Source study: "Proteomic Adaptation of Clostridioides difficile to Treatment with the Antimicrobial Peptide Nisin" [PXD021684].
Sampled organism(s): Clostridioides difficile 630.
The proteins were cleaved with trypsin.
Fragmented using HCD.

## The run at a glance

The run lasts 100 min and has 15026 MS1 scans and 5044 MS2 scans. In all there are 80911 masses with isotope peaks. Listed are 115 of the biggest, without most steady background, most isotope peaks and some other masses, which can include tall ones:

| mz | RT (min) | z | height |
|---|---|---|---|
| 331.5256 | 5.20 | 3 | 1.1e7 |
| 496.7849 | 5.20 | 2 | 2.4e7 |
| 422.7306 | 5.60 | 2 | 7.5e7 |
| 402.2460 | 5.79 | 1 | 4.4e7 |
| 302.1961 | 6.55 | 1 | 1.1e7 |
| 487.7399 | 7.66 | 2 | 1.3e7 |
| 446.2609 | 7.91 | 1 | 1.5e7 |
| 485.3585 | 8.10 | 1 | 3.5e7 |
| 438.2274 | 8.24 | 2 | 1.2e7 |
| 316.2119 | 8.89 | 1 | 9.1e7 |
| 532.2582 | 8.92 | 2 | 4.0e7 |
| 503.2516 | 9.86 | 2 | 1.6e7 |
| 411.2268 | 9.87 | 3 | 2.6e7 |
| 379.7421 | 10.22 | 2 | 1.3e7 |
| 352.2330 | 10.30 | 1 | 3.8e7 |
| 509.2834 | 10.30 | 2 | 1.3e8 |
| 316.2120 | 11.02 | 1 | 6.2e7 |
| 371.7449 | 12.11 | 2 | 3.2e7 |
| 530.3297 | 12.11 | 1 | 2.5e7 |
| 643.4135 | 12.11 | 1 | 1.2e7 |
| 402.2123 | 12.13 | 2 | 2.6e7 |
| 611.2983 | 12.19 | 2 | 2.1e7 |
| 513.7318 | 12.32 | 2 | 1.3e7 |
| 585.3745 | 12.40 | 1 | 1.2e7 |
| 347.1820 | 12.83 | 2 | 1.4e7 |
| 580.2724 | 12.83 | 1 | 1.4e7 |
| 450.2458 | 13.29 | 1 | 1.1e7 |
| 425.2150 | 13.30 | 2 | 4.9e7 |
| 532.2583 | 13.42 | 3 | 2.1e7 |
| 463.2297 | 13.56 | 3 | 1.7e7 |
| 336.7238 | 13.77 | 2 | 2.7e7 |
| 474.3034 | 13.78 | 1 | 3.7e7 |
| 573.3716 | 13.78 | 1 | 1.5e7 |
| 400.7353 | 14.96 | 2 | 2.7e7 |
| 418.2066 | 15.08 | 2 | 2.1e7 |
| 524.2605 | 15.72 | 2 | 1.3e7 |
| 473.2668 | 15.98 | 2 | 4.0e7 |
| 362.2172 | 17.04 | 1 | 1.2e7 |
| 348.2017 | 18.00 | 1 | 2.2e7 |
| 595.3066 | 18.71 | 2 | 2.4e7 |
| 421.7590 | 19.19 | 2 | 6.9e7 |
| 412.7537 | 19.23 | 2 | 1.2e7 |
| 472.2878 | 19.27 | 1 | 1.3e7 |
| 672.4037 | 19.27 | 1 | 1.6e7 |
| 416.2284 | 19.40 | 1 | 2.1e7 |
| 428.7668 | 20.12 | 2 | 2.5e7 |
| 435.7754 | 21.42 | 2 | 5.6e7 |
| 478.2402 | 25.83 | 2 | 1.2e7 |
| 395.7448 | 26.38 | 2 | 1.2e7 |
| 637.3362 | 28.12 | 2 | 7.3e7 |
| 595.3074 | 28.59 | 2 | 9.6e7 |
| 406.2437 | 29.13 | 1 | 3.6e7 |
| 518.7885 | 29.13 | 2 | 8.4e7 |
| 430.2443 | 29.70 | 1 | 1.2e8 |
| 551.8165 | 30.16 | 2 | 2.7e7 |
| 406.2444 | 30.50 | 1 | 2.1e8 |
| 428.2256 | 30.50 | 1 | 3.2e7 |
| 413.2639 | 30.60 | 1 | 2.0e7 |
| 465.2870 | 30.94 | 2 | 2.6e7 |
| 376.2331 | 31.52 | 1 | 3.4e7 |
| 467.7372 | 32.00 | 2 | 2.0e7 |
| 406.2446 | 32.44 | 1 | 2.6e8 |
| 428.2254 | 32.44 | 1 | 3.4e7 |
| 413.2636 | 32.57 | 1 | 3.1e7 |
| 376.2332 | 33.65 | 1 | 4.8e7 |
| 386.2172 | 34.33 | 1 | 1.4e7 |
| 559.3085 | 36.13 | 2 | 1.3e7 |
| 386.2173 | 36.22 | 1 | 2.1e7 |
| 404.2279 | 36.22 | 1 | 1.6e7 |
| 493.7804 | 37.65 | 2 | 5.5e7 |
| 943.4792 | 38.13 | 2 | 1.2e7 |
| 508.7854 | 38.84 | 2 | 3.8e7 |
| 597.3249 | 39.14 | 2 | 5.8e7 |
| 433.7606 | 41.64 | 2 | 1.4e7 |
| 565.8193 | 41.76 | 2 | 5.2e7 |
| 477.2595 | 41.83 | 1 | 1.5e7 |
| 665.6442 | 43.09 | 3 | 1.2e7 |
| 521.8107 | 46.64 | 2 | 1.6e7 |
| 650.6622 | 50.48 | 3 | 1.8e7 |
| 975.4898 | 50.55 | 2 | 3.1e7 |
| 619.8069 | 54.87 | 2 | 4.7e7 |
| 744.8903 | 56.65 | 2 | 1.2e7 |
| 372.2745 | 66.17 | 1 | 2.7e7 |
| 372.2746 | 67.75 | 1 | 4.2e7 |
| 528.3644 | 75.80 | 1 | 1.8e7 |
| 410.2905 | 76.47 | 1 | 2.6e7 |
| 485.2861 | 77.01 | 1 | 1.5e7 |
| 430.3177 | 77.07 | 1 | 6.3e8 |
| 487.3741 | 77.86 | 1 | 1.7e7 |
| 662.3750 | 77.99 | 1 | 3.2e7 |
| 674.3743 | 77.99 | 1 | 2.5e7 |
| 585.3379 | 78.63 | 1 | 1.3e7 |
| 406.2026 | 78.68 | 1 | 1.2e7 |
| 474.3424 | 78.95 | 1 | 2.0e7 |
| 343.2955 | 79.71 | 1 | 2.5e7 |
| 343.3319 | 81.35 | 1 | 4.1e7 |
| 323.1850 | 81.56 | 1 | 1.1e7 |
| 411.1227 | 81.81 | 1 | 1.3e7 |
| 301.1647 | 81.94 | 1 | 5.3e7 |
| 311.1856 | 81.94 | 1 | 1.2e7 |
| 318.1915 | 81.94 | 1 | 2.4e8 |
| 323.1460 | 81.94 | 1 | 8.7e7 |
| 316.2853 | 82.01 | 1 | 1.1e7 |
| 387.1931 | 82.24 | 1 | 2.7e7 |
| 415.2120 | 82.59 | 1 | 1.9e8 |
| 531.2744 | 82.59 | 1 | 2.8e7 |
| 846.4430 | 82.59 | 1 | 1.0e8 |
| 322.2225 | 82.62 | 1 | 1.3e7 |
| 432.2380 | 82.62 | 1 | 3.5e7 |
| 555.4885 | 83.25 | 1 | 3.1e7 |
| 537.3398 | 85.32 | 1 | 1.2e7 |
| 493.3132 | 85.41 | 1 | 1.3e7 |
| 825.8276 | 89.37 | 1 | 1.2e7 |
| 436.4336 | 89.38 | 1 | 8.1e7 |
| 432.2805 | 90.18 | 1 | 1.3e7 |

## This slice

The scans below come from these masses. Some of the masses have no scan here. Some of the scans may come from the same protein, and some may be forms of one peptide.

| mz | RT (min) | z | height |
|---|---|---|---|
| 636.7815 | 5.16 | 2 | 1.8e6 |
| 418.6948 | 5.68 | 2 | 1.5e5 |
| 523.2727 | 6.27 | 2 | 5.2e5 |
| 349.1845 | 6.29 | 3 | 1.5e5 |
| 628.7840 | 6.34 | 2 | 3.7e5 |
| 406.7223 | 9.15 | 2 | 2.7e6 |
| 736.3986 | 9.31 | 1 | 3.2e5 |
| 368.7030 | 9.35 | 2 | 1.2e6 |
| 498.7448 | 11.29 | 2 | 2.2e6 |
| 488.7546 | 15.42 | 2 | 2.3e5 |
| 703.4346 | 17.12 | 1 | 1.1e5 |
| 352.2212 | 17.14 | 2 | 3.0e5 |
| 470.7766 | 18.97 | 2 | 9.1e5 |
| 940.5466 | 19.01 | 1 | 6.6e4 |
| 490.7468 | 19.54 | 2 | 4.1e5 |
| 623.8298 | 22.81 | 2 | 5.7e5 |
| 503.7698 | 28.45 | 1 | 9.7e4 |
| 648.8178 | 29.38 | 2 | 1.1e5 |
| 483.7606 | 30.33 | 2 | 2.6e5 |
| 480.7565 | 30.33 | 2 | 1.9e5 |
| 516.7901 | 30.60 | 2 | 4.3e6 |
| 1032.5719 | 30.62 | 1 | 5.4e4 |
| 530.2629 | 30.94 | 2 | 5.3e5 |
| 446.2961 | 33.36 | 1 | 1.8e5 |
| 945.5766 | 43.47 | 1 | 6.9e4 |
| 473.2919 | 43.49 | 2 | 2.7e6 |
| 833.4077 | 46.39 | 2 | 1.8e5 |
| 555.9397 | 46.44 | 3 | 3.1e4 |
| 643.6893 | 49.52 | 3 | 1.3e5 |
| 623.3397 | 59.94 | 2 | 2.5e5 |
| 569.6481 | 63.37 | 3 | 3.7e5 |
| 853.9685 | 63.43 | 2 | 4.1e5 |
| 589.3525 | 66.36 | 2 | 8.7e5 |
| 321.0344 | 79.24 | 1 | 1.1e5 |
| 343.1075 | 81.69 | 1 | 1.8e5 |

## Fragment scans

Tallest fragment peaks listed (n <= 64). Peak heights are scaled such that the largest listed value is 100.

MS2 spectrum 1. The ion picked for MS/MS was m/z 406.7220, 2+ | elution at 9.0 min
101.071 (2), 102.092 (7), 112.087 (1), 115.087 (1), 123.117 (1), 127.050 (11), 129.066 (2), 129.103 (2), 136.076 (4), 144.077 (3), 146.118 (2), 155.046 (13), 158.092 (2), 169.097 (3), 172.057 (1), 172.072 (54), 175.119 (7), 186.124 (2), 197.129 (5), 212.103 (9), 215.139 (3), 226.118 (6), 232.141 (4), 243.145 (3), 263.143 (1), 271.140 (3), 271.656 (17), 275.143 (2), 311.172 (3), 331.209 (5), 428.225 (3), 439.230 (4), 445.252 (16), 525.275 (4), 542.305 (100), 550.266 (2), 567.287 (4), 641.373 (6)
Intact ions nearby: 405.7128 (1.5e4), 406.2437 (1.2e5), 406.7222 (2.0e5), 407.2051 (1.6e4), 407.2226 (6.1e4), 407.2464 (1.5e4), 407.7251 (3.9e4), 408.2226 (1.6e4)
Peptide: GNVPNVGR, probability 99%
From: Xanthine/uracil/thiamine/ascorbate permease family protein (CD630_21070, Q188H4)
Assignments:
| m/z | ion |
|---|---|
| 112.09 | immonium R-NH3 |
| 144.08 | a(2) |
| 155.05 | b(2)-NH3 |
| 158.09 | y(1)-NH3 |
| 172.07 | b(2) |
| 175.12 | y(1) |
| 197.13 | VP internal |
| 212.10 | PN internal |
| 232.14 | y(2) |
| 243.15 | a(3) |
| 263.14 | y(5)-NH3^2 |
| 271.14 | b(3) |
| 271.66 | y(5)^2 |
| 311.17 | NVP internal |
| 331.21 | y(3) |
| 428.23 | y(4)-NH3 |
| 445.25 | y(4) |
| 525.28 | y(5)-NH3 |
| 542.31 | y(5) |
| 641.37 | y(6) |

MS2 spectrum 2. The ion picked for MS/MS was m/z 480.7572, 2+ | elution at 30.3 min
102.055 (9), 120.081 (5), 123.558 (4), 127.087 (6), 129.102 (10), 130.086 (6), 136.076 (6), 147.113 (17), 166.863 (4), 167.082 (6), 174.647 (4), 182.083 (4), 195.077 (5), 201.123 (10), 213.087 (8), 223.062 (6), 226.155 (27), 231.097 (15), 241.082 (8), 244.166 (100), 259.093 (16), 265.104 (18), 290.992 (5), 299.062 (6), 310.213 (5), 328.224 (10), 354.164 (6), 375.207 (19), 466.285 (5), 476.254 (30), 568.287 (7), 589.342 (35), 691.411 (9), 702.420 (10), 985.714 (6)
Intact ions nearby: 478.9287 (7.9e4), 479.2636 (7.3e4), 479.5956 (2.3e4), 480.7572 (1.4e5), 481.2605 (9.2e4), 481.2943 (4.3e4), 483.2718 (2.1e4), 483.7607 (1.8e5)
Peptide: EEILTMPK, probability 99%
From: Stage V sporulation protein B (spoVB, Q180Z7)
Assignments:
| m/z | ion |
|---|---|
| 102.06 | a(1) |
| 129.10 | y(1)-H2O |
| 130.09 | y(1)-NH3 |
| 147.11 | y(1) |
| 226.16 | y(2)-H2O |
| 231.10 | a(2) |
| 241.08 | b(2)-H2O |
| 244.17 | y(2) |
| 259.09 | b(2) |
| 310.21 | ILT-H2O internal |
| 328.22 | ILT internal |
| 354.16 | b(3)-H2O |
| 375.21 | y(3) |
| 476.25 | y(4) |
| 589.34 | y(5) |
| 702.42 | y(6) |

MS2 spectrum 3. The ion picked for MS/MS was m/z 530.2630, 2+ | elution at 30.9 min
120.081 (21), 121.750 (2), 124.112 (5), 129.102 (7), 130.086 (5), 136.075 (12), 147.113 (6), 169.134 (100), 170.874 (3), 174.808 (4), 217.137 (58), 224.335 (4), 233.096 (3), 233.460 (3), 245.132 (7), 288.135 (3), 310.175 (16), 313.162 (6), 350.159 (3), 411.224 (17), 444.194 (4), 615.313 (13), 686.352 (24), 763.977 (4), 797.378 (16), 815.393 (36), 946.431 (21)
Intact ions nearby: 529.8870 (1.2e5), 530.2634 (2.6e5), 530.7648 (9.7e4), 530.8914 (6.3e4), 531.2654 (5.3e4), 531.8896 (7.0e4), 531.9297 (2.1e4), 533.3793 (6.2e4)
Peptide: LMEAGFTYK, probability 99%
From: Stage V sporulation protein B (spoVB, Q180Z7)
Assignments:
| m/z | ion |
|---|---|
| 120.08 | immonium F |
| 129.10 | y(1)-H2O |
| 130.09 | y(1)-NH3 |
| 136.08 | immonium Y |
| 147.11 | y(1) |
| 217.14 | a(2) |
| 245.13 | b(2) |
| 310.18 | y(2) |
| 411.22 | y(3) |
| 615.31 | y(5) |
| 686.35 | y(6) |
| 797.38 | y(7)-H2O |
| 815.39 | y(7) |
| 946.43 | y(8) |

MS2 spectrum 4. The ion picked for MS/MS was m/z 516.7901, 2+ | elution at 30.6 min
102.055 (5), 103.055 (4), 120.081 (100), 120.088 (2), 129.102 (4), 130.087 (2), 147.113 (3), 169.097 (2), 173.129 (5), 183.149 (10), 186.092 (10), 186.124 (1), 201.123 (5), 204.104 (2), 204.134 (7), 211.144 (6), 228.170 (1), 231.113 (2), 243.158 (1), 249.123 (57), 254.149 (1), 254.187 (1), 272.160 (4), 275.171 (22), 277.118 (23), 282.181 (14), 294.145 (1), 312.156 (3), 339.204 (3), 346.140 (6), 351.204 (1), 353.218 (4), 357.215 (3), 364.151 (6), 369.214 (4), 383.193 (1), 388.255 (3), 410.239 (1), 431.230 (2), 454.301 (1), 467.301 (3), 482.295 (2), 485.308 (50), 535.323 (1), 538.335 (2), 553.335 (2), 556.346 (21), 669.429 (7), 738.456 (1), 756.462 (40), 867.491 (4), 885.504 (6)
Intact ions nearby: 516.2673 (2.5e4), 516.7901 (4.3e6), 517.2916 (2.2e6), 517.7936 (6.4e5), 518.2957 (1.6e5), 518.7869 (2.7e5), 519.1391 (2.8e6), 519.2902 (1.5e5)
Peptide: FESLAPIAGK, probability 99%
From: Xanthine/uracil/thiamine/ascorbate permease family protein (CD630_21070, Q188H4)
Assignments:
| m/z | ion |
|---|---|
| 102.06 | immonium E |
| 120.08 | immonium F |
| 129.10 | y(1)-H2O |
| 130.09 | y(1)-NH3 |
| 147.11 | y(1) |
| 169.10 | AP internal |
| 173.13 | SL-CO internal |
| 183.15 | PI-CO internal |
| 186.12 | y(2)-H2O |
| 201.12 | SL internal |
| 204.13 | y(2) |
| 211.14 | PI internal |
| 243.16 | y(5)^2 |
| 249.12 | a(2) |
| 254.15 | SLA-H2O internal |
| 272.16 | SLA internal |
| 275.17 | y(3) |
| 277.12 | b(2) |
| 282.18 | LAP internal |
| 339.20 | PIAG internal |
| 346.14 | b(3)-H2O |
| 353.22 | APIA internal |
| 364.15 | b(3) |
| 369.21 | SLAP internal |
| 388.26 | y(4) |
| 485.31 | y(5) |
| 556.35 | y(6) |
| 669.43 | y(7) |
| 738.46 | y(8)-H2O |
| 756.46 | y(8) |
| 867.49 | y(9)-H2O |
| 885.50 | y(9) |

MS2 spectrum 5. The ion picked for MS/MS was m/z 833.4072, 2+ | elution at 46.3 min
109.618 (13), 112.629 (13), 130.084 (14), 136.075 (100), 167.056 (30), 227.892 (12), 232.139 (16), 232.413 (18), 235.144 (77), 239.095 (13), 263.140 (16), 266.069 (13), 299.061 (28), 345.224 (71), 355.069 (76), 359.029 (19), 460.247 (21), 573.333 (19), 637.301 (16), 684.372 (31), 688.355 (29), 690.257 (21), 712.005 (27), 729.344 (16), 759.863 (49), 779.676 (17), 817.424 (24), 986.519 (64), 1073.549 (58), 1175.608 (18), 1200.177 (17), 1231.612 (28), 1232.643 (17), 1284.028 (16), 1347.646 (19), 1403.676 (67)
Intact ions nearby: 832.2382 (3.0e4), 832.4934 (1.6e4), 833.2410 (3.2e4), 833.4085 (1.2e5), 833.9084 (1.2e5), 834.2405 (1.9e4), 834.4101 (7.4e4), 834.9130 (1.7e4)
Peptide: VYGDGTSGLQDLDLGR, probability 99%
From: ABC-type transport system,cystine/aminoacid-family extracellular solute-binding protein (CD630_21740, Q185W2)
Assignments:
| m/z | ion |
|---|---|
| 136.08 | immonium Y |
| 232.14 | y(2) |
| 235.14 | a(2) |
| 263.14 | b(2) |
| 345.22 | y(3) |
| 460.25 | y(4) |
| 573.33 | y(5) |
| 688.36 | y(6) |
| 986.52 | y(9) |
| 1073.55 | y(10) |
| 1231.61 | y(12) |
| 1403.68 | y(14) |

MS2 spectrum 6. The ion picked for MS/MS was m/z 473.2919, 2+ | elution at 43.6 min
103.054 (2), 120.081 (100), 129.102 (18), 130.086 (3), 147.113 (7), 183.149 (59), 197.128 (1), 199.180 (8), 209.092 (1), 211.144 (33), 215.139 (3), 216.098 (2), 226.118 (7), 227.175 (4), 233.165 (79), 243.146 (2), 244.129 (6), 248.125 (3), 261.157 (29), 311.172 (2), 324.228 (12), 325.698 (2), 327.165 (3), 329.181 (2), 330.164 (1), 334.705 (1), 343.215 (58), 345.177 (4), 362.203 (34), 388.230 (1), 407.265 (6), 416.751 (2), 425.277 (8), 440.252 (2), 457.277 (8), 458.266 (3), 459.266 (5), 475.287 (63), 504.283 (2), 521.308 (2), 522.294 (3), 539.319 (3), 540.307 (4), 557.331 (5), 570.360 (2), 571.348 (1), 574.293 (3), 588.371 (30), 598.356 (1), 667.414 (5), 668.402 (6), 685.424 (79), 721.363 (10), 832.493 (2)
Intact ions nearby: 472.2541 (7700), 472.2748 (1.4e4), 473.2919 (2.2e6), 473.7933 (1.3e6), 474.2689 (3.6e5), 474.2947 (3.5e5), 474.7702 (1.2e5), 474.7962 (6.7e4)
Peptide: LFPILTNK, probability 99%
From: Xanthine/uracil/thiamine/ascorbate permease family protein (CD630_21070, Q188H4)
Assignments:
| m/z | ion |
|---|---|
| 120.08 | immonium F |
| 129.10 | y(1)-H2O |
| 130.09 | y(1)-NH3 |
| 147.11 | y(1) |
| 183.15 | PI-CO internal |
| 197.13 | LT-H2O internal |
| 199.18 | IL-CO internal |
| 211.14 | PI internal |
| 215.14 | LT internal |
| 216.10 | TN internal |
| 227.18 | IL internal |
| 233.17 | a(2) |
| 243.15 | b(2)-H2O |
| 244.13 | y(2)-NH3 |
| 261.16 | b(2) |
| 311.17 | LTN-H2O internal |
| 324.23 | PIL internal |
| 329.18 | LTN internal |
| 334.71 | y(6)-NH3^2 |
| 343.22 | y(6)^2 |
| 345.18 | y(3)-NH3 |
| 362.20 | y(3) |
| 416.75 | y(7)^2 |
| 425.28 | PILT internal |
| 457.28 | y(4)-H2O |
| 475.29 | y(4) |
| 539.32 | PILTN internal |
| 570.36 | y(5)-H2O |
| 571.35 | y(5)-NH3 |
| 588.37 | y(5) |
| 667.41 | b(6)-H2O |
| 668.40 | y(6)-NH3 |
| 685.42 | b(6) |
| 832.49 | y(7) |

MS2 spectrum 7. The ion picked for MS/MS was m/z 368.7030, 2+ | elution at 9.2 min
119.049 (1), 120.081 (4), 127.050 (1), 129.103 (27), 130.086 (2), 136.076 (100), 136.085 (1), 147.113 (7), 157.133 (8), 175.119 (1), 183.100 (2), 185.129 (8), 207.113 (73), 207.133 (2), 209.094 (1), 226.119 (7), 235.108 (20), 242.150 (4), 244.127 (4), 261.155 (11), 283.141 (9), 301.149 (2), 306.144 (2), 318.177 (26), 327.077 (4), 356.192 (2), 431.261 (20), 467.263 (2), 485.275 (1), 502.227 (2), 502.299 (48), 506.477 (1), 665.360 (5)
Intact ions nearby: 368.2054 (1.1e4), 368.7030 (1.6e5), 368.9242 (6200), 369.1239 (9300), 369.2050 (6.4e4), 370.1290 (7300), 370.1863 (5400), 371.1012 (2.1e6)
Peptide: AYALGNK, probability 99%
From: Stage V sporulation protein B (spoVB, Q180Z7)
Assignments:
| m/z | ion |
|---|---|
| 129.10 | y(1)-H2O |
| 130.09 | y(1)-NH3 |
| 136.08 | immonium Y |
| 147.11 | y(1) |
| 157.13 | AL-CO internal |
| 185.13 | AL internal |
| 207.11 | a(2) |
| 235.11 | b(2) |
| 242.15 | ALG internal |
| 244.13 | y(2)-NH3 |
| 261.16 | y(2) |
| 301.15 | y(3)-NH3 |
| 306.14 | b(3) |
| 318.18 | y(3) |
| 356.19 | ALGN internal |
| 431.26 | y(4) |
| 485.28 | y(5)-NH3 |
| 502.30 | y(5) |
| 665.36 | y(6) |

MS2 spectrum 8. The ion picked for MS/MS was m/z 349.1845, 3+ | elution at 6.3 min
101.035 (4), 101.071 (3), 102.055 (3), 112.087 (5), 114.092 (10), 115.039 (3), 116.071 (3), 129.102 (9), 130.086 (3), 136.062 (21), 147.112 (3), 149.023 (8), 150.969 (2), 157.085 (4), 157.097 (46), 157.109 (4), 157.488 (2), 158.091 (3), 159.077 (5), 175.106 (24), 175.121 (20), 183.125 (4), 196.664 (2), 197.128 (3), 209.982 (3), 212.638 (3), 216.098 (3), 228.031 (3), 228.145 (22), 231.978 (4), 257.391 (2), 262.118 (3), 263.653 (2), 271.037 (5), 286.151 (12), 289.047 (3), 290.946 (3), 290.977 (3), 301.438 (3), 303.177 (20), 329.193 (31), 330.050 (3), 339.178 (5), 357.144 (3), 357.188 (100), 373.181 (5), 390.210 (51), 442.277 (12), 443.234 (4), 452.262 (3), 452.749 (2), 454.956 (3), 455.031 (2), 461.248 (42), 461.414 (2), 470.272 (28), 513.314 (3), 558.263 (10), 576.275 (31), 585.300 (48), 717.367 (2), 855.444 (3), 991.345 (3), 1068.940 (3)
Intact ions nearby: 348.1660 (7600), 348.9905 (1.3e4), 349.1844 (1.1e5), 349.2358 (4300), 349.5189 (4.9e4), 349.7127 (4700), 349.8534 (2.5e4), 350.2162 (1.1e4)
Peptide: RAEIDASQR, probability 99%
From: Stage V sporulation protein B (spoVB, Q180Z7)
Assignments:
| m/z | ion |
|---|---|
| 101.07 | immonium Q |
| 102.06 | immonium E |
| 112.09 | immonium R-NH3 |
| 157.11 | y(1)-H2O |
| 158.09 | y(1)-NH3 |
| 159.08 | AS internal |
| 175.12 | y(1) |
| 216.10 | SQ internal |
| 228.15 | b(2) |
| 286.15 | y(2)-NH3 |
| 303.18 | y(2) |
| 329.19 | a(3) |
| 339.18 | b(3)-H2O |
| 357.19 | b(3) |
| 373.18 | y(3)-NH3 |
| 390.21 | y(3) |
| 442.28 | a(4) |
| 443.23 | y(4)-H2O |
| 452.26 | b(4)-H2O |
| 461.25 | y(4) |
| 470.27 | b(4) |
| 558.26 | y(5)-H2O |
| 576.28 | y(5) |
| 585.30 | b(5) |

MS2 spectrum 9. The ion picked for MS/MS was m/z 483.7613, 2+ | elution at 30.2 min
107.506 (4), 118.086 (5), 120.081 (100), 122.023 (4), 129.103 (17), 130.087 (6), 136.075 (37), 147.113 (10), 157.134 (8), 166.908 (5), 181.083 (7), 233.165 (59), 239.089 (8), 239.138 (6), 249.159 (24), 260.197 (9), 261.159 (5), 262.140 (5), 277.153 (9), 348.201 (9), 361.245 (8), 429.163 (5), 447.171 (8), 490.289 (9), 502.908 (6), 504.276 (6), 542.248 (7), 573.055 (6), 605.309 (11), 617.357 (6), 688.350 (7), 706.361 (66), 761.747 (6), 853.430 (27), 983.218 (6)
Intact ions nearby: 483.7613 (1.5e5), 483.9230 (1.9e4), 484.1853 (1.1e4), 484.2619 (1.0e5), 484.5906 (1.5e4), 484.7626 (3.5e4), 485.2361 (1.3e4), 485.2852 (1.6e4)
Peptide: LFTDETLK, probability 99%
From: ABC-type transport system, sugar-family permease (CD630_25490, Q182N6)
Assignments:
| m/z | ion |
|---|---|
| 120.08 | immonium F |
| 129.10 | y(1)-H2O |
| 130.09 | y(1)-NH3 |
| 147.11 | y(1) |
| 233.17 | a(2) |
| 260.20 | y(2) |
| 261.16 | b(2) |
| 361.25 | y(3) |
| 447.17 | TDET internal |
| 490.29 | y(4) |
| 605.31 | y(5) |
| 688.35 | y(6)-H2O |
| 706.36 | y(6) |
| 853.43 | y(7) |

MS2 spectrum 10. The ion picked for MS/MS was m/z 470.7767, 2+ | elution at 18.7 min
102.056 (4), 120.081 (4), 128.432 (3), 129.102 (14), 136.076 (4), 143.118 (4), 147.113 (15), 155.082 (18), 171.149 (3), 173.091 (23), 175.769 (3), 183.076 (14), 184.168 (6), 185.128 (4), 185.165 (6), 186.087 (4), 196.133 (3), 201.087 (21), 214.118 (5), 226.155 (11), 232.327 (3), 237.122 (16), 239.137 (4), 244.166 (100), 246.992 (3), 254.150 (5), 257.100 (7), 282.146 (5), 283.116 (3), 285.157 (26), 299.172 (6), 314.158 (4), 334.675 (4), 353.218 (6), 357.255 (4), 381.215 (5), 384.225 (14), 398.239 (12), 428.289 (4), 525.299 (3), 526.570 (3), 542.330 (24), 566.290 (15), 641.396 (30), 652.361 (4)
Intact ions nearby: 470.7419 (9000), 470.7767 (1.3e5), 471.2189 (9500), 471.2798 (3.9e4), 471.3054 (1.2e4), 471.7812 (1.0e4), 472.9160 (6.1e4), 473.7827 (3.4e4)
Peptide: EAVVNAIPK, probability 99%
From: Xanthine/uracil/thiamine/ascorbate permease family protein (CD630_21070, Q188H4)
Assignments:
| m/z | ion |
|---|---|
| 102.06 | a(1) |
| 129.10 | y(1)-H2O |
| 147.11 | y(1) |
| 173.09 | a(2) |
| 183.08 | b(2)-H2O |
| 185.13 | AI internal |
| 186.09 | NA internal |
| 201.09 | b(2) |
| 214.12 | VN internal |
| 226.16 | y(2)-H2O |
| 244.17 | y(2) |
| 282.15 | b(3)-H2O |
| 285.16 | VNA internal |
| 299.17 | NAI internal |
| 381.22 | b(4)-H2O |
| 384.23 | AVVN internal |
| 398.24 | VNAI internal |
| 428.29 | y(4) |
| 525.30 | y(5)-NH3 |
| 542.33 | y(5) |
| 566.29 | b(6)-H2O |
| 641.40 | y(6) |

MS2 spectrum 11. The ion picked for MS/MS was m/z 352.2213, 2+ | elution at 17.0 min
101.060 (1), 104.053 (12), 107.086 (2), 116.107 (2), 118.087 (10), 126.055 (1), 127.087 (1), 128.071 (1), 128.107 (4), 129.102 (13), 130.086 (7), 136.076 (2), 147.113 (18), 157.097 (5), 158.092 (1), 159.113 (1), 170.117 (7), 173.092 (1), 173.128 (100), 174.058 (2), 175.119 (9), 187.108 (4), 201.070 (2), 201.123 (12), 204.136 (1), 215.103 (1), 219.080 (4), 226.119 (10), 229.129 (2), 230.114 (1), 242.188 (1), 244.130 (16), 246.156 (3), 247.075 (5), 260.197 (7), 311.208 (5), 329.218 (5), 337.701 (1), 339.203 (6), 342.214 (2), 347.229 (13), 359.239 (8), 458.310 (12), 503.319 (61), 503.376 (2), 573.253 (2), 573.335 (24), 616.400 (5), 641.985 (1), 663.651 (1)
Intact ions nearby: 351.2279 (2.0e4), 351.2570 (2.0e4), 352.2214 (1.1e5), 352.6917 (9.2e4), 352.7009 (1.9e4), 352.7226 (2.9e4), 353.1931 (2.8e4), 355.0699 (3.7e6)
Peptide: SLGVSLK, probability 85%
From: Uncharacterized protein (BN1095_4680001, A0A069AXH5)
Assignments:
| m/z | ion |
|---|---|
| 129.10 | y(1)-H2O |
| 130.09 | y(1)-NH3 |
| 147.11 | y(1) |
| 157.10 | GV internal |
| 159.11 | VS-CO internal |
| 173.13 | a(2) |
| 187.11 | VS internal |
| 201.12 | b(2) |
| 226.12 | GVS-H2O internal |
| 242.19 | y(2)-H2O |
| 244.13 | GVS internal |
| 260.20 | y(2) |
| 329.22 | y(3)-H2O |
| 339.20 | b(4)-H2O |
| 347.23 | y(3) |
| 503.32 | y(5) |
| 616.40 | y(6) |

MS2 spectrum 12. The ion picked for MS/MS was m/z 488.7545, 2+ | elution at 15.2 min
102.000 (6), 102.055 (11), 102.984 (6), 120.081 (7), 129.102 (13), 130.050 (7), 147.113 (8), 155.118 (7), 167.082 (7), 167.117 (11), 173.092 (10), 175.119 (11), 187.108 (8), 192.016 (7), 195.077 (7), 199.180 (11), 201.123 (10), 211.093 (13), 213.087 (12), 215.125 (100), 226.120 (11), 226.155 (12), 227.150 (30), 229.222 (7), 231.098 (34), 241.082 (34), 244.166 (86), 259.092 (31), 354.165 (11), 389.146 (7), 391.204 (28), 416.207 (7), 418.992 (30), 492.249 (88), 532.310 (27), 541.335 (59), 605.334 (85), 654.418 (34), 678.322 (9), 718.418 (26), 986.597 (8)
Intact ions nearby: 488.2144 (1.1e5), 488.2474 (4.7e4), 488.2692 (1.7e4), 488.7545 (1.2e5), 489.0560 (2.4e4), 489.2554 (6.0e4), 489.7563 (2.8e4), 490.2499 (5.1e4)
Relative to scan 2, the neutral mass is about 15.99 Da heavier. The peaks in common include scan 2's b(2), y(1) and y(2). Moved by the same mass: scan 2's y(3) to 391.20, y(4) to 492.25, y(5) to 605.33, y(6) to 718.42.
Peptide: EEILTM[Oxidation]PK, probability 99%
From: Stage V sporulation protein B (spoVB, Q180Z7)
Assignments:
| m/z | ion |
|---|---|
| 102.06 | a(1) |
| 129.10 | y(1)-H2O |
| 147.11 | y(1) |
| 226.16 | y(2)-H2O |
| 231.10 | a(2) |
| 241.08 | b(2)-H2O |
| 244.17 | y(2) |
| 259.09 | b(2) |
| 354.17 | b(3)-H2O |
| 391.20 | y(3) |
| 492.25 | y(4) |
| 541.34 | y(5)-CH4SO |
| 605.33 | y(5) |
| 654.42 | y(6)-CH4SO |
| 718.42 | y(6) |

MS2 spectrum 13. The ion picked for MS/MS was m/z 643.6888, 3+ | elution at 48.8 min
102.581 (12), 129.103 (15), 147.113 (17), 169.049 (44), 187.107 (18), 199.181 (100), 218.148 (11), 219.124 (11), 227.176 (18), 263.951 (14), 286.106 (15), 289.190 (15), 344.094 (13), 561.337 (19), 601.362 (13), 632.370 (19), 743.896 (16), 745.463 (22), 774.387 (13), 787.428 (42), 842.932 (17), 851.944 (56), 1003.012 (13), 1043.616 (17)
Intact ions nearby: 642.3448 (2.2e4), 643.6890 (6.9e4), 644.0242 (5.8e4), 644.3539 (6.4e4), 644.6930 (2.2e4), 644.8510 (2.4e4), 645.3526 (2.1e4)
Peptide: IIESSLNEVDKGLIEAAK, probability 90%
From: ABC-type transport system, methionine-specific permease (metI, Q18C10)
Assignments:
| m/z | ion |
|---|---|
| 129.10 | y(1)-H2O |
| 147.11 | y(1) |
| 199.18 | a(2) |
| 218.15 | y(2) |
| 227.18 | b(2) |
| 289.19 | y(3) |
| 743.90 | y(14)^2 |
| 787.43 | y(15)^2 |
| 842.93 | y(16)-H2O^2 |
| 851.94 | y(16)^2 |
| 1043.62 | y(10) |

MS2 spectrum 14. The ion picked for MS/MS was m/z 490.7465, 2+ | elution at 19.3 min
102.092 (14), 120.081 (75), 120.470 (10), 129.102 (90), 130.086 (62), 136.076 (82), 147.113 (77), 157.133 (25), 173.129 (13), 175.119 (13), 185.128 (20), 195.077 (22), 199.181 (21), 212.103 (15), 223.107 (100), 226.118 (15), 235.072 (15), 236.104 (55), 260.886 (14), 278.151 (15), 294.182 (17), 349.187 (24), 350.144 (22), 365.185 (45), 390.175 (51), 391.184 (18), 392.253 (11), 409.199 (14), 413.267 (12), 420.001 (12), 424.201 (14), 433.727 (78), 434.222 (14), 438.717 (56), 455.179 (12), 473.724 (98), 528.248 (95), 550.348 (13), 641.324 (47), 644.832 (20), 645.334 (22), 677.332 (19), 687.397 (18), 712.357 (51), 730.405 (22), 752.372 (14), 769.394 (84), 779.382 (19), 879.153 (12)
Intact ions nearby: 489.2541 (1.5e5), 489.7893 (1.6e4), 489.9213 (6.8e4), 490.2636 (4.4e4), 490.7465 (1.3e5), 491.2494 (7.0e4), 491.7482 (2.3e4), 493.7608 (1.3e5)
Peptide: NPGALYSMK, probability 99%
From: Stage V sporulation protein B (spoVB, Q180Z7)
Assignments:
| m/z | ion |
|---|---|
| 129.10 | y(1)-H2O |
| 130.09 | y(1)-NH3 |
| 136.08 | immonium Y |
| 147.11 | y(1) |
| 157.13 | AL-CO internal |
| 185.13 | AL internal |
| 195.08 | b(2)-NH3 |
| 212.10 | b(2) |
| 226.12 | PGA internal |
| 278.15 | y(2) |
| 365.19 | y(3) |
| 433.73 | y(8)^2 |
| 528.25 | y(4) |
| 641.32 | y(5) |
| 752.37 | y(7)-NH3 |
| 769.39 | y(7) |

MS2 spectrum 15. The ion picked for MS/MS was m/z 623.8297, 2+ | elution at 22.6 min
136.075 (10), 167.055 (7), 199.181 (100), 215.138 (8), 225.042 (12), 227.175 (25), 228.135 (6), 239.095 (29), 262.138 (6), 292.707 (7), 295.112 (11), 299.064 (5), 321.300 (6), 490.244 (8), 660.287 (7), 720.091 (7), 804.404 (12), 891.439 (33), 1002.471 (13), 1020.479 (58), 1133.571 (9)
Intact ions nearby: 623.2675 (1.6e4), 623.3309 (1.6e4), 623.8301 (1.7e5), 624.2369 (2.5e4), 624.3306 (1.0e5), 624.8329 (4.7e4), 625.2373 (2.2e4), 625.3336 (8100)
Peptide: IIESSLNEVDK, probability 99%
From: ABC-type transport system, methionine-specific permease (metI, Q18C10)
Assignments:
| m/z | ion |
|---|---|
| 199.18 | a(2) |
| 227.18 | b(2) |
| 228.14 | LN internal |
| 262.14 | y(2) |
| 490.24 | y(4) |
| 804.40 | y(7) |
| 891.44 | y(8) |
| 1002.47 | y(9)-H2O |
| 1020.48 | y(9) |
| 1133.57 | y(10) |

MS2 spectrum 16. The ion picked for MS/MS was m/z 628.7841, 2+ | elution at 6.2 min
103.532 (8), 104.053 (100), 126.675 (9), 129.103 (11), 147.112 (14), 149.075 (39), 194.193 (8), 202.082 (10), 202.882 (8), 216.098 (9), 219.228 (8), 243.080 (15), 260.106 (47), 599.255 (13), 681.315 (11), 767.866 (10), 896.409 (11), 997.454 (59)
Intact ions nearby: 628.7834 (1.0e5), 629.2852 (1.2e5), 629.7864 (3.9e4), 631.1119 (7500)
Peptide: MQTTNSSTMQK, probability 90%
From: Xanthine/uracil/thiamine/ascorbate permease family protein (CD630_21070, Q188H4)
Assignments:
| m/z | ion |
|---|---|
| 104.05 | immonium M |
| 129.10 | y(1)-H2O |
| 147.11 | y(1) |
| 202.08 | NS internal |
| 216.10 | TN internal |
| 243.08 | b(2)-NH3 |
| 260.11 | b(2) |
| 681.32 | y(6) |
| 896.41 | y(8) |
| 997.45 | y(9) |

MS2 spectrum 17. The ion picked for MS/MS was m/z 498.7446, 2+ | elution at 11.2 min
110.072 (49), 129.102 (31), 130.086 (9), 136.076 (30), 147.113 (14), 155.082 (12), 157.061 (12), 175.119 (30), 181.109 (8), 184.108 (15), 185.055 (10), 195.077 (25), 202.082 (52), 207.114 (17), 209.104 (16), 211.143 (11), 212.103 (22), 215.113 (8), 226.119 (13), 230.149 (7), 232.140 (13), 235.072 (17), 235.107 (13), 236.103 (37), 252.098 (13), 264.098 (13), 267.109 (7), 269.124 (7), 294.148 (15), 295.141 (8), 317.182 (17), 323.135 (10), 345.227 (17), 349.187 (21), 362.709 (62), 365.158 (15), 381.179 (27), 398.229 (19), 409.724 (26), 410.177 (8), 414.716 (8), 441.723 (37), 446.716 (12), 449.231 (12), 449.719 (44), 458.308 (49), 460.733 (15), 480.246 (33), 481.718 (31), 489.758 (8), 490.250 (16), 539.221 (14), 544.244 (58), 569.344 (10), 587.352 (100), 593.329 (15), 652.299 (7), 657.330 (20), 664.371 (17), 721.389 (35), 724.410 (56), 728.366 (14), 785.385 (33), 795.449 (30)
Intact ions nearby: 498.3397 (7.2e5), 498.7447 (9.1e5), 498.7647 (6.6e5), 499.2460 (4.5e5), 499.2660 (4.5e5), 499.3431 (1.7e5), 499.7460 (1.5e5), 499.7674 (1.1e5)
Compared with scan 14, this peptide measures about 16.00 Da heavier. The peaks in common include scan 14's b(2) and y(1). Shifted by that mass: that scan's y(2) to 294.15, y(3) to 381.18, y(4) to 544.24, y(5) to 657.33, y(7) to 785.39.
Peptide: NPGALYSM[Oxidation]K, probability 99%
From: Stage V sporulation protein B (spoVB, Q180Z7)
Assignments:
| m/z | ion |
|---|---|
| 129.10 | y(1)-H2O |
| 130.09 | y(1)-NH3 |
| 136.08 | immonium Y |
| 147.11 | y(1) |
| 184.11 | a(2) |
| 195.08 | b(2)-NH3 |
| 212.10 | b(2) |
| 226.12 | PGA internal |
| 230.15 | y(2)-CH4SO |
| 252.10 | b(3)-NH3 |
| 269.12 | b(3) |
| 294.15 | y(2) |
| 317.18 | y(3)-CH4SO |
| 323.14 | b(4)-NH3 |
| 381.18 | y(3) |
| 409.72 | y(8)-CH4SO^2 |
| 441.72 | y(8)^2 |
| 480.25 | y(4)-CH4SO |
| 544.24 | y(4) |
| 593.33 | y(5)-CH4SO |
| 657.33 | y(5) |
| 664.37 | y(6)-CH4SO |
| 721.39 | y(7)-CH4SO |
| 728.37 | y(6) |
| 785.39 | y(7) |

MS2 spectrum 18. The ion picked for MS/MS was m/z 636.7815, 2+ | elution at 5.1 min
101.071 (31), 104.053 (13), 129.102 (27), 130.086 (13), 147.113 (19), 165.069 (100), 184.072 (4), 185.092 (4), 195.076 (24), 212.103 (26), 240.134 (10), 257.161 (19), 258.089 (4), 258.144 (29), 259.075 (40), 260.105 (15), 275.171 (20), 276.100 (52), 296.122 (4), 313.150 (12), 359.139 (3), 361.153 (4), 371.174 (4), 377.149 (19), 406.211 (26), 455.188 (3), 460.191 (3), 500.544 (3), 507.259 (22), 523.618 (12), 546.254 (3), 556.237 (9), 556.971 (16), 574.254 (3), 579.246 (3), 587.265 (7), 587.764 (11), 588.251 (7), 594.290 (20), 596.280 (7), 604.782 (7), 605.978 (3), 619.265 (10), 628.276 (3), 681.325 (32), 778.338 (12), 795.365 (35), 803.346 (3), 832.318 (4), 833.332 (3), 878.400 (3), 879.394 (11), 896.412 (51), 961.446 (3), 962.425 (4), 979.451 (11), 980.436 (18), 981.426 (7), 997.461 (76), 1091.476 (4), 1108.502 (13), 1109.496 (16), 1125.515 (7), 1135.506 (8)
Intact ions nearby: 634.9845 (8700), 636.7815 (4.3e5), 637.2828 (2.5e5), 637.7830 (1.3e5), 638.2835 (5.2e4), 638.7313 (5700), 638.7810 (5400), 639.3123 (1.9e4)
Against scan 16, the neutral mass is about 15.99 Da heavier. Recurring here: scan 16's y(1), y(6), y(8) and y(9). Shifted by that mass: that scan's b(2) to 276.10.
Peptide: M[Oxidation]QTTNSSTMQK, probability 99%
From: Xanthine/uracil/thiamine/ascorbate permease family protein (CD630_21070, Q188H4)
Assignments:
| m/z | ion |
|---|---|
| 101.07 | immonium Q |
| 104.05 | immonium M |
| 129.10 | y(1)-H2O |
| 130.09 | y(1)-NH3 |
| 147.11 | y(1) |
| 212.10 | b(2)-CH4SO |
| 257.16 | y(2)-H2O |
| 258.09 | b(2)-H2O |
| 258.14 | y(2)-NH3 |
| 259.08 | b(2)-NH3 |
| 260.11 | MQ internal |
| 275.17 | y(2) |
| 276.10 | b(2) |
| 313.15 | b(3)-CH4SO |
| 359.14 | b(3)-H2O |
| 361.15 | TMQ internal |
| 377.15 | b(3) |
| 406.21 | y(3) |
| 507.26 | y(4) |
| 594.29 | y(5) |
| 604.78 | precursor-CH4SO^2 |
| 681.33 | y(6) |
| 778.34 | y(7)-NH3 |
| 795.37 | y(7) |
| 803.35 | b(8)-CH4SO |
| 878.40 | y(8)-H2O |
| 879.39 | y(8)-NH3 |
| 896.41 | y(8) |
| 979.45 | y(9)-H2O |
| 980.44 | y(9)-NH3 |
| 997.46 | y(9) |
| 1108.50 | y(10)-NH3 |
| 1109.50 | y(10)-NH3+i |
| 1125.52 | y(10) |

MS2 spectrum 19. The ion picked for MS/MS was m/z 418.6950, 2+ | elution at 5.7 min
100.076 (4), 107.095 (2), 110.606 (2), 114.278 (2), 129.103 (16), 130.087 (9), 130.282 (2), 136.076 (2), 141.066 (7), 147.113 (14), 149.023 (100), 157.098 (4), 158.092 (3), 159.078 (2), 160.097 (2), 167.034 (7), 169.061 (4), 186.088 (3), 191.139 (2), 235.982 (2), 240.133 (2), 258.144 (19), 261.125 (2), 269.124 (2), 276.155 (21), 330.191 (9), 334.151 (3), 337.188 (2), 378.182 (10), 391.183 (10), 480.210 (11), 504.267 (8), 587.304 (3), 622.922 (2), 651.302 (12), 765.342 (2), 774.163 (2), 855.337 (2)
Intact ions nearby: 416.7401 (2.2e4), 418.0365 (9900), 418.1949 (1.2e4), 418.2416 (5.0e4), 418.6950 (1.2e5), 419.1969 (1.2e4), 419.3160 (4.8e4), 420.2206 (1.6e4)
Peptide: ANM[Oxidation]LDEK, probability 90%; NAM[Oxidation]LDEK, probability 10%
From: Xanthine/uracil/thiamine/ascorbate permease family protein (CD630_21070, Q188H4)
Assignments, assuming the first:
| m/z | ion |
|---|---|
| 129.10 | y(1)-H2O |
| 130.09 | y(1)-NH3 |
| 147.11 | y(1) |
| 158.09 | a(2) |
| 169.06 | b(2)-NH3 |
| 186.09 | b(2) |
| 258.14 | y(2)-H2O |
| 269.12 | b(3)-CH4SO |
| 276.16 | y(2) |
| 391.18 | y(3) |
| 504.27 | y(4) |
| 587.30 | y(5)-CH4SO |
| 651.30 | y(5) |
| 765.34 | y(6) |

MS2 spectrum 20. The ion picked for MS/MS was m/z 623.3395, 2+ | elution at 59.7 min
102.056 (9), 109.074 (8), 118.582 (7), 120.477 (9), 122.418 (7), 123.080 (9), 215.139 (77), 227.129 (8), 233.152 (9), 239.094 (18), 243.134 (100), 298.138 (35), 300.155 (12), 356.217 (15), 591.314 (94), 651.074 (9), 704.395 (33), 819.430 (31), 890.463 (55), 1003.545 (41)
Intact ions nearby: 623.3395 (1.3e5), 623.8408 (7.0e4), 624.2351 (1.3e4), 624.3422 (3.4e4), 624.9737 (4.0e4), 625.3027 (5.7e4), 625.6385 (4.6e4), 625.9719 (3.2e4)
Peptide: LELADIPEAFK, probability 99%
From: Ion-translocating oxidoreductase complex subunit A (rnfA, Q18B02)
Assignments:
| m/z | ion |
|---|---|
| 102.06 | immonium E |
| 215.14 | a(2) |
| 243.13 | b(2) |
| 298.14 | PEA internal |
| 300.16 | LAD internal |
| 356.22 | b(3) |
| 591.31 | y(5) |
| 704.40 | y(6) |
| 819.43 | y(7) |
| 890.46 | y(8) |
| 1003.55 | y(9) |

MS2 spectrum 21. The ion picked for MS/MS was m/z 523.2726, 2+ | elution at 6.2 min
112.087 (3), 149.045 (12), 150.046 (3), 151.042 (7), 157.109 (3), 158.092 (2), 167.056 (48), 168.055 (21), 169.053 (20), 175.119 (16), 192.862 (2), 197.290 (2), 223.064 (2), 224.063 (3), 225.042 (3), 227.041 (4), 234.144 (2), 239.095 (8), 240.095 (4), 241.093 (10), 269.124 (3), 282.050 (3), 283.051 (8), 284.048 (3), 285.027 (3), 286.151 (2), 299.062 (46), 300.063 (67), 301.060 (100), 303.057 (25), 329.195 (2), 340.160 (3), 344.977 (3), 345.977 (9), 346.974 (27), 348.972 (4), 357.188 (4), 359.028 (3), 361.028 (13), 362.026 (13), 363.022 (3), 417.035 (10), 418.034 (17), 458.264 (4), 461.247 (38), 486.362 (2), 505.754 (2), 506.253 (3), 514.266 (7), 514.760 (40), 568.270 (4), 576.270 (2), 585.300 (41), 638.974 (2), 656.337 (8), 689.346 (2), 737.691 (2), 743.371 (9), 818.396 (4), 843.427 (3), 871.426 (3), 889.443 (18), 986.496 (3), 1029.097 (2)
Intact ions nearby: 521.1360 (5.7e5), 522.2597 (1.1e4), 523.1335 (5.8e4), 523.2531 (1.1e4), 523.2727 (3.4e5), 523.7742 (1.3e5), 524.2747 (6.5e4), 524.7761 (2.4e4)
Same neutral mass as scan 8, at another charge and at about the same time. Recurring here: scan 8's b(3), b(5), y(1), y(4) and y(5).
Peptide: RAEIDASQR, probability 99%
From: Stage V sporulation protein B (spoVB, Q180Z7)
Assignments:
| m/z | ion |
|---|---|
| 112.09 | immonium R-NH3 |
| 157.11 | y(1)-H2O |
| 158.09 | y(1)-NH3 |
| 175.12 | y(1) |
| 286.15 | y(2)-NH3 |
| 329.20 | a(3) |
| 340.16 | b(3)-NH3 |
| 357.19 | b(3) |
| 461.25 | y(4) |
| 514.27 | precursor-H2O^2 |
| 514.76 | precursor-NH3^2 |
| 568.27 | b(5)-NH3 |
| 576.27 | y(5) |
| 585.30 | b(5) |
| 656.34 | b(6) |
| 743.37 | b(7) |
| 818.40 | y(7) |
| 843.43 | a(8) |
| 871.43 | b(8) |
| 889.44 | y(8) |

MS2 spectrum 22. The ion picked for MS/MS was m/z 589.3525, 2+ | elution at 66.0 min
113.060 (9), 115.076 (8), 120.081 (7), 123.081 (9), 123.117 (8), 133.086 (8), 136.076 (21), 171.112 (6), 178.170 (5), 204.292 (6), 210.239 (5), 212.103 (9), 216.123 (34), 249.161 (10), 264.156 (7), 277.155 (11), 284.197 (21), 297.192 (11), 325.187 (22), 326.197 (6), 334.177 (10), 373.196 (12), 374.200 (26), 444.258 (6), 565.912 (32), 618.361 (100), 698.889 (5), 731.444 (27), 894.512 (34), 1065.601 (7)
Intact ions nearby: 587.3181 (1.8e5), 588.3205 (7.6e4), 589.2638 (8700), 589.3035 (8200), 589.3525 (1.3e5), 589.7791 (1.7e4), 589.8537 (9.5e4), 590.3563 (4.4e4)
Peptide: LGIYLPGGLFK, probability 90%
From: Xanthine/uracil/thiamine/ascorbate permease family protein (CD630_21070, Q188H4)
Assignments:
| m/z | ion |
|---|---|
| 120.08 | immonium F |
| 136.08 | immonium Y |
| 171.11 | b(2) |
| 212.10 | PGG internal |
| 277.16 | y(2)-NH3 |
| 284.20 | b(3) |
| 325.19 | LPGG internal |
| 334.18 | GIY internal |
| 618.36 | y(6) |
| 731.44 | y(7) |
| 894.51 | y(8) |

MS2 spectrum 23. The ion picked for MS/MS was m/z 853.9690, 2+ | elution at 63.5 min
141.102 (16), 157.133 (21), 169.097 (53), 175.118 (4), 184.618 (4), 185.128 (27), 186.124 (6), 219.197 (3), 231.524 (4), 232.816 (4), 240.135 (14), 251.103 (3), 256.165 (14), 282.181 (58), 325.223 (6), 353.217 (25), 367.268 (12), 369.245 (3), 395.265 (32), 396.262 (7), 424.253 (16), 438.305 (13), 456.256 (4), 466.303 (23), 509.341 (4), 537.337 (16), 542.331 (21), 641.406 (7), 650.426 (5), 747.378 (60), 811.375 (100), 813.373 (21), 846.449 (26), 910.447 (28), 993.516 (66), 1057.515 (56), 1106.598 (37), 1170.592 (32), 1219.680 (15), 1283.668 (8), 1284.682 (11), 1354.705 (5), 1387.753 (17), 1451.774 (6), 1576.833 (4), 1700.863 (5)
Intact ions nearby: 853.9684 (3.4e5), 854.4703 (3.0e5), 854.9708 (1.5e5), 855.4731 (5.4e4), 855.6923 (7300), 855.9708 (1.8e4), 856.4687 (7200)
Peptide: AIAPALLFVPAM[Oxidation]SAYR, probability 99%
From: Stage V sporulation protein B (spoVB, Q180Z7)
Assignments:
| m/z | ion |
|---|---|
| 157.13 | a(2) |
| 175.12 | y(1) |
| 185.13 | b(2) |
| 240.14 | APA internal |
| 256.17 | b(3) |
| 282.18 | IAP internal |
| 325.22 | a(4) |
| 353.22 | b(4) |
| 395.27 | PALL internal |
| 396.26 | a(5) |
| 424.25 | b(5) |
| 509.34 | a(6) |
| 537.34 | b(6) |
| 542.33 | PALLF internal |
| 650.43 | b(7) |
| 747.38 | y(7)-CH4SO |
| 811.38 | y(7) |
| 846.45 | y(8)-CH4SO |
| 910.45 | y(8) |
| 993.52 | y(9)-CH4SO |
| 1057.52 | y(9) |
| 1106.60 | y(10)-CH4SO |
| 1170.59 | y(10) |
| 1219.68 | y(11)-CH4SO |
| 1283.67 | y(11) |
| 1284.68 | y(11)+i |
| 1354.71 | y(12) |
| 1451.77 | y(13) |

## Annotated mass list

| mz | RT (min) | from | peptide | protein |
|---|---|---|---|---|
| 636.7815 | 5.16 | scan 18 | M[Oxidation]QTTNSSTMQK | Xanthine/uracil/thiamine/ascorbate permease family protein (Q188H4) |
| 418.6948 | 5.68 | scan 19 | ANM[Oxidation]LDEK | Xanthine/uracil/thiamine/ascorbate permease family protein (Q188H4) |
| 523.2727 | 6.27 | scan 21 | RAEIDASQR | spoVB |
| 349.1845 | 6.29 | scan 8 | RAEIDASQR | spoVB |
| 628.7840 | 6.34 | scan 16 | MQTTNSSTMQK | Xanthine/uracil/thiamine/ascorbate permease family protein (Q188H4) |
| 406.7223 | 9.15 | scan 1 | GNVPNVGR | Xanthine/uracil/thiamine/ascorbate permease family protein (Q188H4) |
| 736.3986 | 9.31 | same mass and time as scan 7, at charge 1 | AYALGNK | spoVB |
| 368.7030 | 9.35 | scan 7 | AYALGNK | spoVB |
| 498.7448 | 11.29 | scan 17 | NPGALYSM[Oxidation]K | spoVB |
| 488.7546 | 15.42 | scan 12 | EEILTM[Oxidation]PK | spoVB |
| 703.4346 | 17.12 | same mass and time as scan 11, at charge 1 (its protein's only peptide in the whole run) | SLGVSLK | Uncharacterized protein (A0A069AXH5) (rests on one peptide) |
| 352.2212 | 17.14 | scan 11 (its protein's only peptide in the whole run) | SLGVSLK | Uncharacterized protein (A0A069AXH5) (rests on one peptide) |
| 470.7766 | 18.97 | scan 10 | EAVVNAIPK | Xanthine/uracil/thiamine/ascorbate permease family protein (Q188H4) |
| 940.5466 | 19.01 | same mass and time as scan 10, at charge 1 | EAVVNAIPK | Xanthine/uracil/thiamine/ascorbate permease family protein (Q188H4) |
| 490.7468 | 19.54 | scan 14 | NPGALYSMK | spoVB |
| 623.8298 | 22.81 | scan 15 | IIESSLNEVDK | metI |
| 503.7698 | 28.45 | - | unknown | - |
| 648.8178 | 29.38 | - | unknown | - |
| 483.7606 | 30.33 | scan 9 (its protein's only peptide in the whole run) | LFTDETLK | ABC-type transport system, sugar-family permease (Q182N6) (rests on one peptide) |
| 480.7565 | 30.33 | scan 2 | EEILTMPK | spoVB |
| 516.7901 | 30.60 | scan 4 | FESLAPIAGK | Xanthine/uracil/thiamine/ascorbate permease family protein (Q188H4) |
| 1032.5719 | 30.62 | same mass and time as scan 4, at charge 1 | FESLAPIAGK | Xanthine/uracil/thiamine/ascorbate permease family protein (Q188H4) |
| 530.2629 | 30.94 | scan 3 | LMEAGFTYK | spoVB |
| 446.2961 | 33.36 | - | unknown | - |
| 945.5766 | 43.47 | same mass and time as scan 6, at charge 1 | LFPILTNK | Xanthine/uracil/thiamine/ascorbate permease family protein (Q188H4) |
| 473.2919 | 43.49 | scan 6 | LFPILTNK | Xanthine/uracil/thiamine/ascorbate permease family protein (Q188H4) |
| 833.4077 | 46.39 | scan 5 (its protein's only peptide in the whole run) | VYGDGTSGLQDLDLGR | ABC-type transport system,cystine/aminoacid-family extracellular solute-binding protein (Q185W2) (rests on one peptide) |
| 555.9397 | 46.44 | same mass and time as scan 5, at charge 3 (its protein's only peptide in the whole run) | VYGDGTSGLQDLDLGR | ABC-type transport system,cystine/aminoacid-family extracellular solute-binding protein (Q185W2) (rests on one peptide) |
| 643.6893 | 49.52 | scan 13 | IIESSLNEVDKGLIEAAK | metI |
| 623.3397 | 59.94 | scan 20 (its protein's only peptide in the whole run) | LELADIPEAFK | rnfA (rests on one peptide) |
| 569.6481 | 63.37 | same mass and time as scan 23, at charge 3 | AIAPALLFVPAM[Oxidation]SAYR | spoVB |
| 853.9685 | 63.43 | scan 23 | AIAPALLFVPAM[Oxidation]SAYR | spoVB |
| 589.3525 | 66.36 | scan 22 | LGIYLPGGLFK | Xanthine/uracil/thiamine/ascorbate permease family protein (Q188H4) |
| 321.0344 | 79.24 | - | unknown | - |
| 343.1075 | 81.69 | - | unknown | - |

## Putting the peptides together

- Scans 1, 4, 6, 10, 16, 18, 19 and 22: 7 peptides of Xanthine/uracil/thiamine/ascorbate permease family protein (CD630_21070, Q188H4). These scans cover residues 1-19, 129-137, 226-246 and 287-301 of its 458 residues.
- Scans 2, 3, 7, 8, 12, 14, 17, 21 and 23: 6 peptides of Stage V sporulation protein B (spoVB, Q180Z7). These scans cover residues 121-145, 219-227, 269-277, 315-321 and 515-522 of its 537 residues.
- Scans 13 and 15: 2 peptides of ABC-type transport system, methionine-specific permease (metI, Q18C10). These scans cover residues 110-127 of its 218 residues.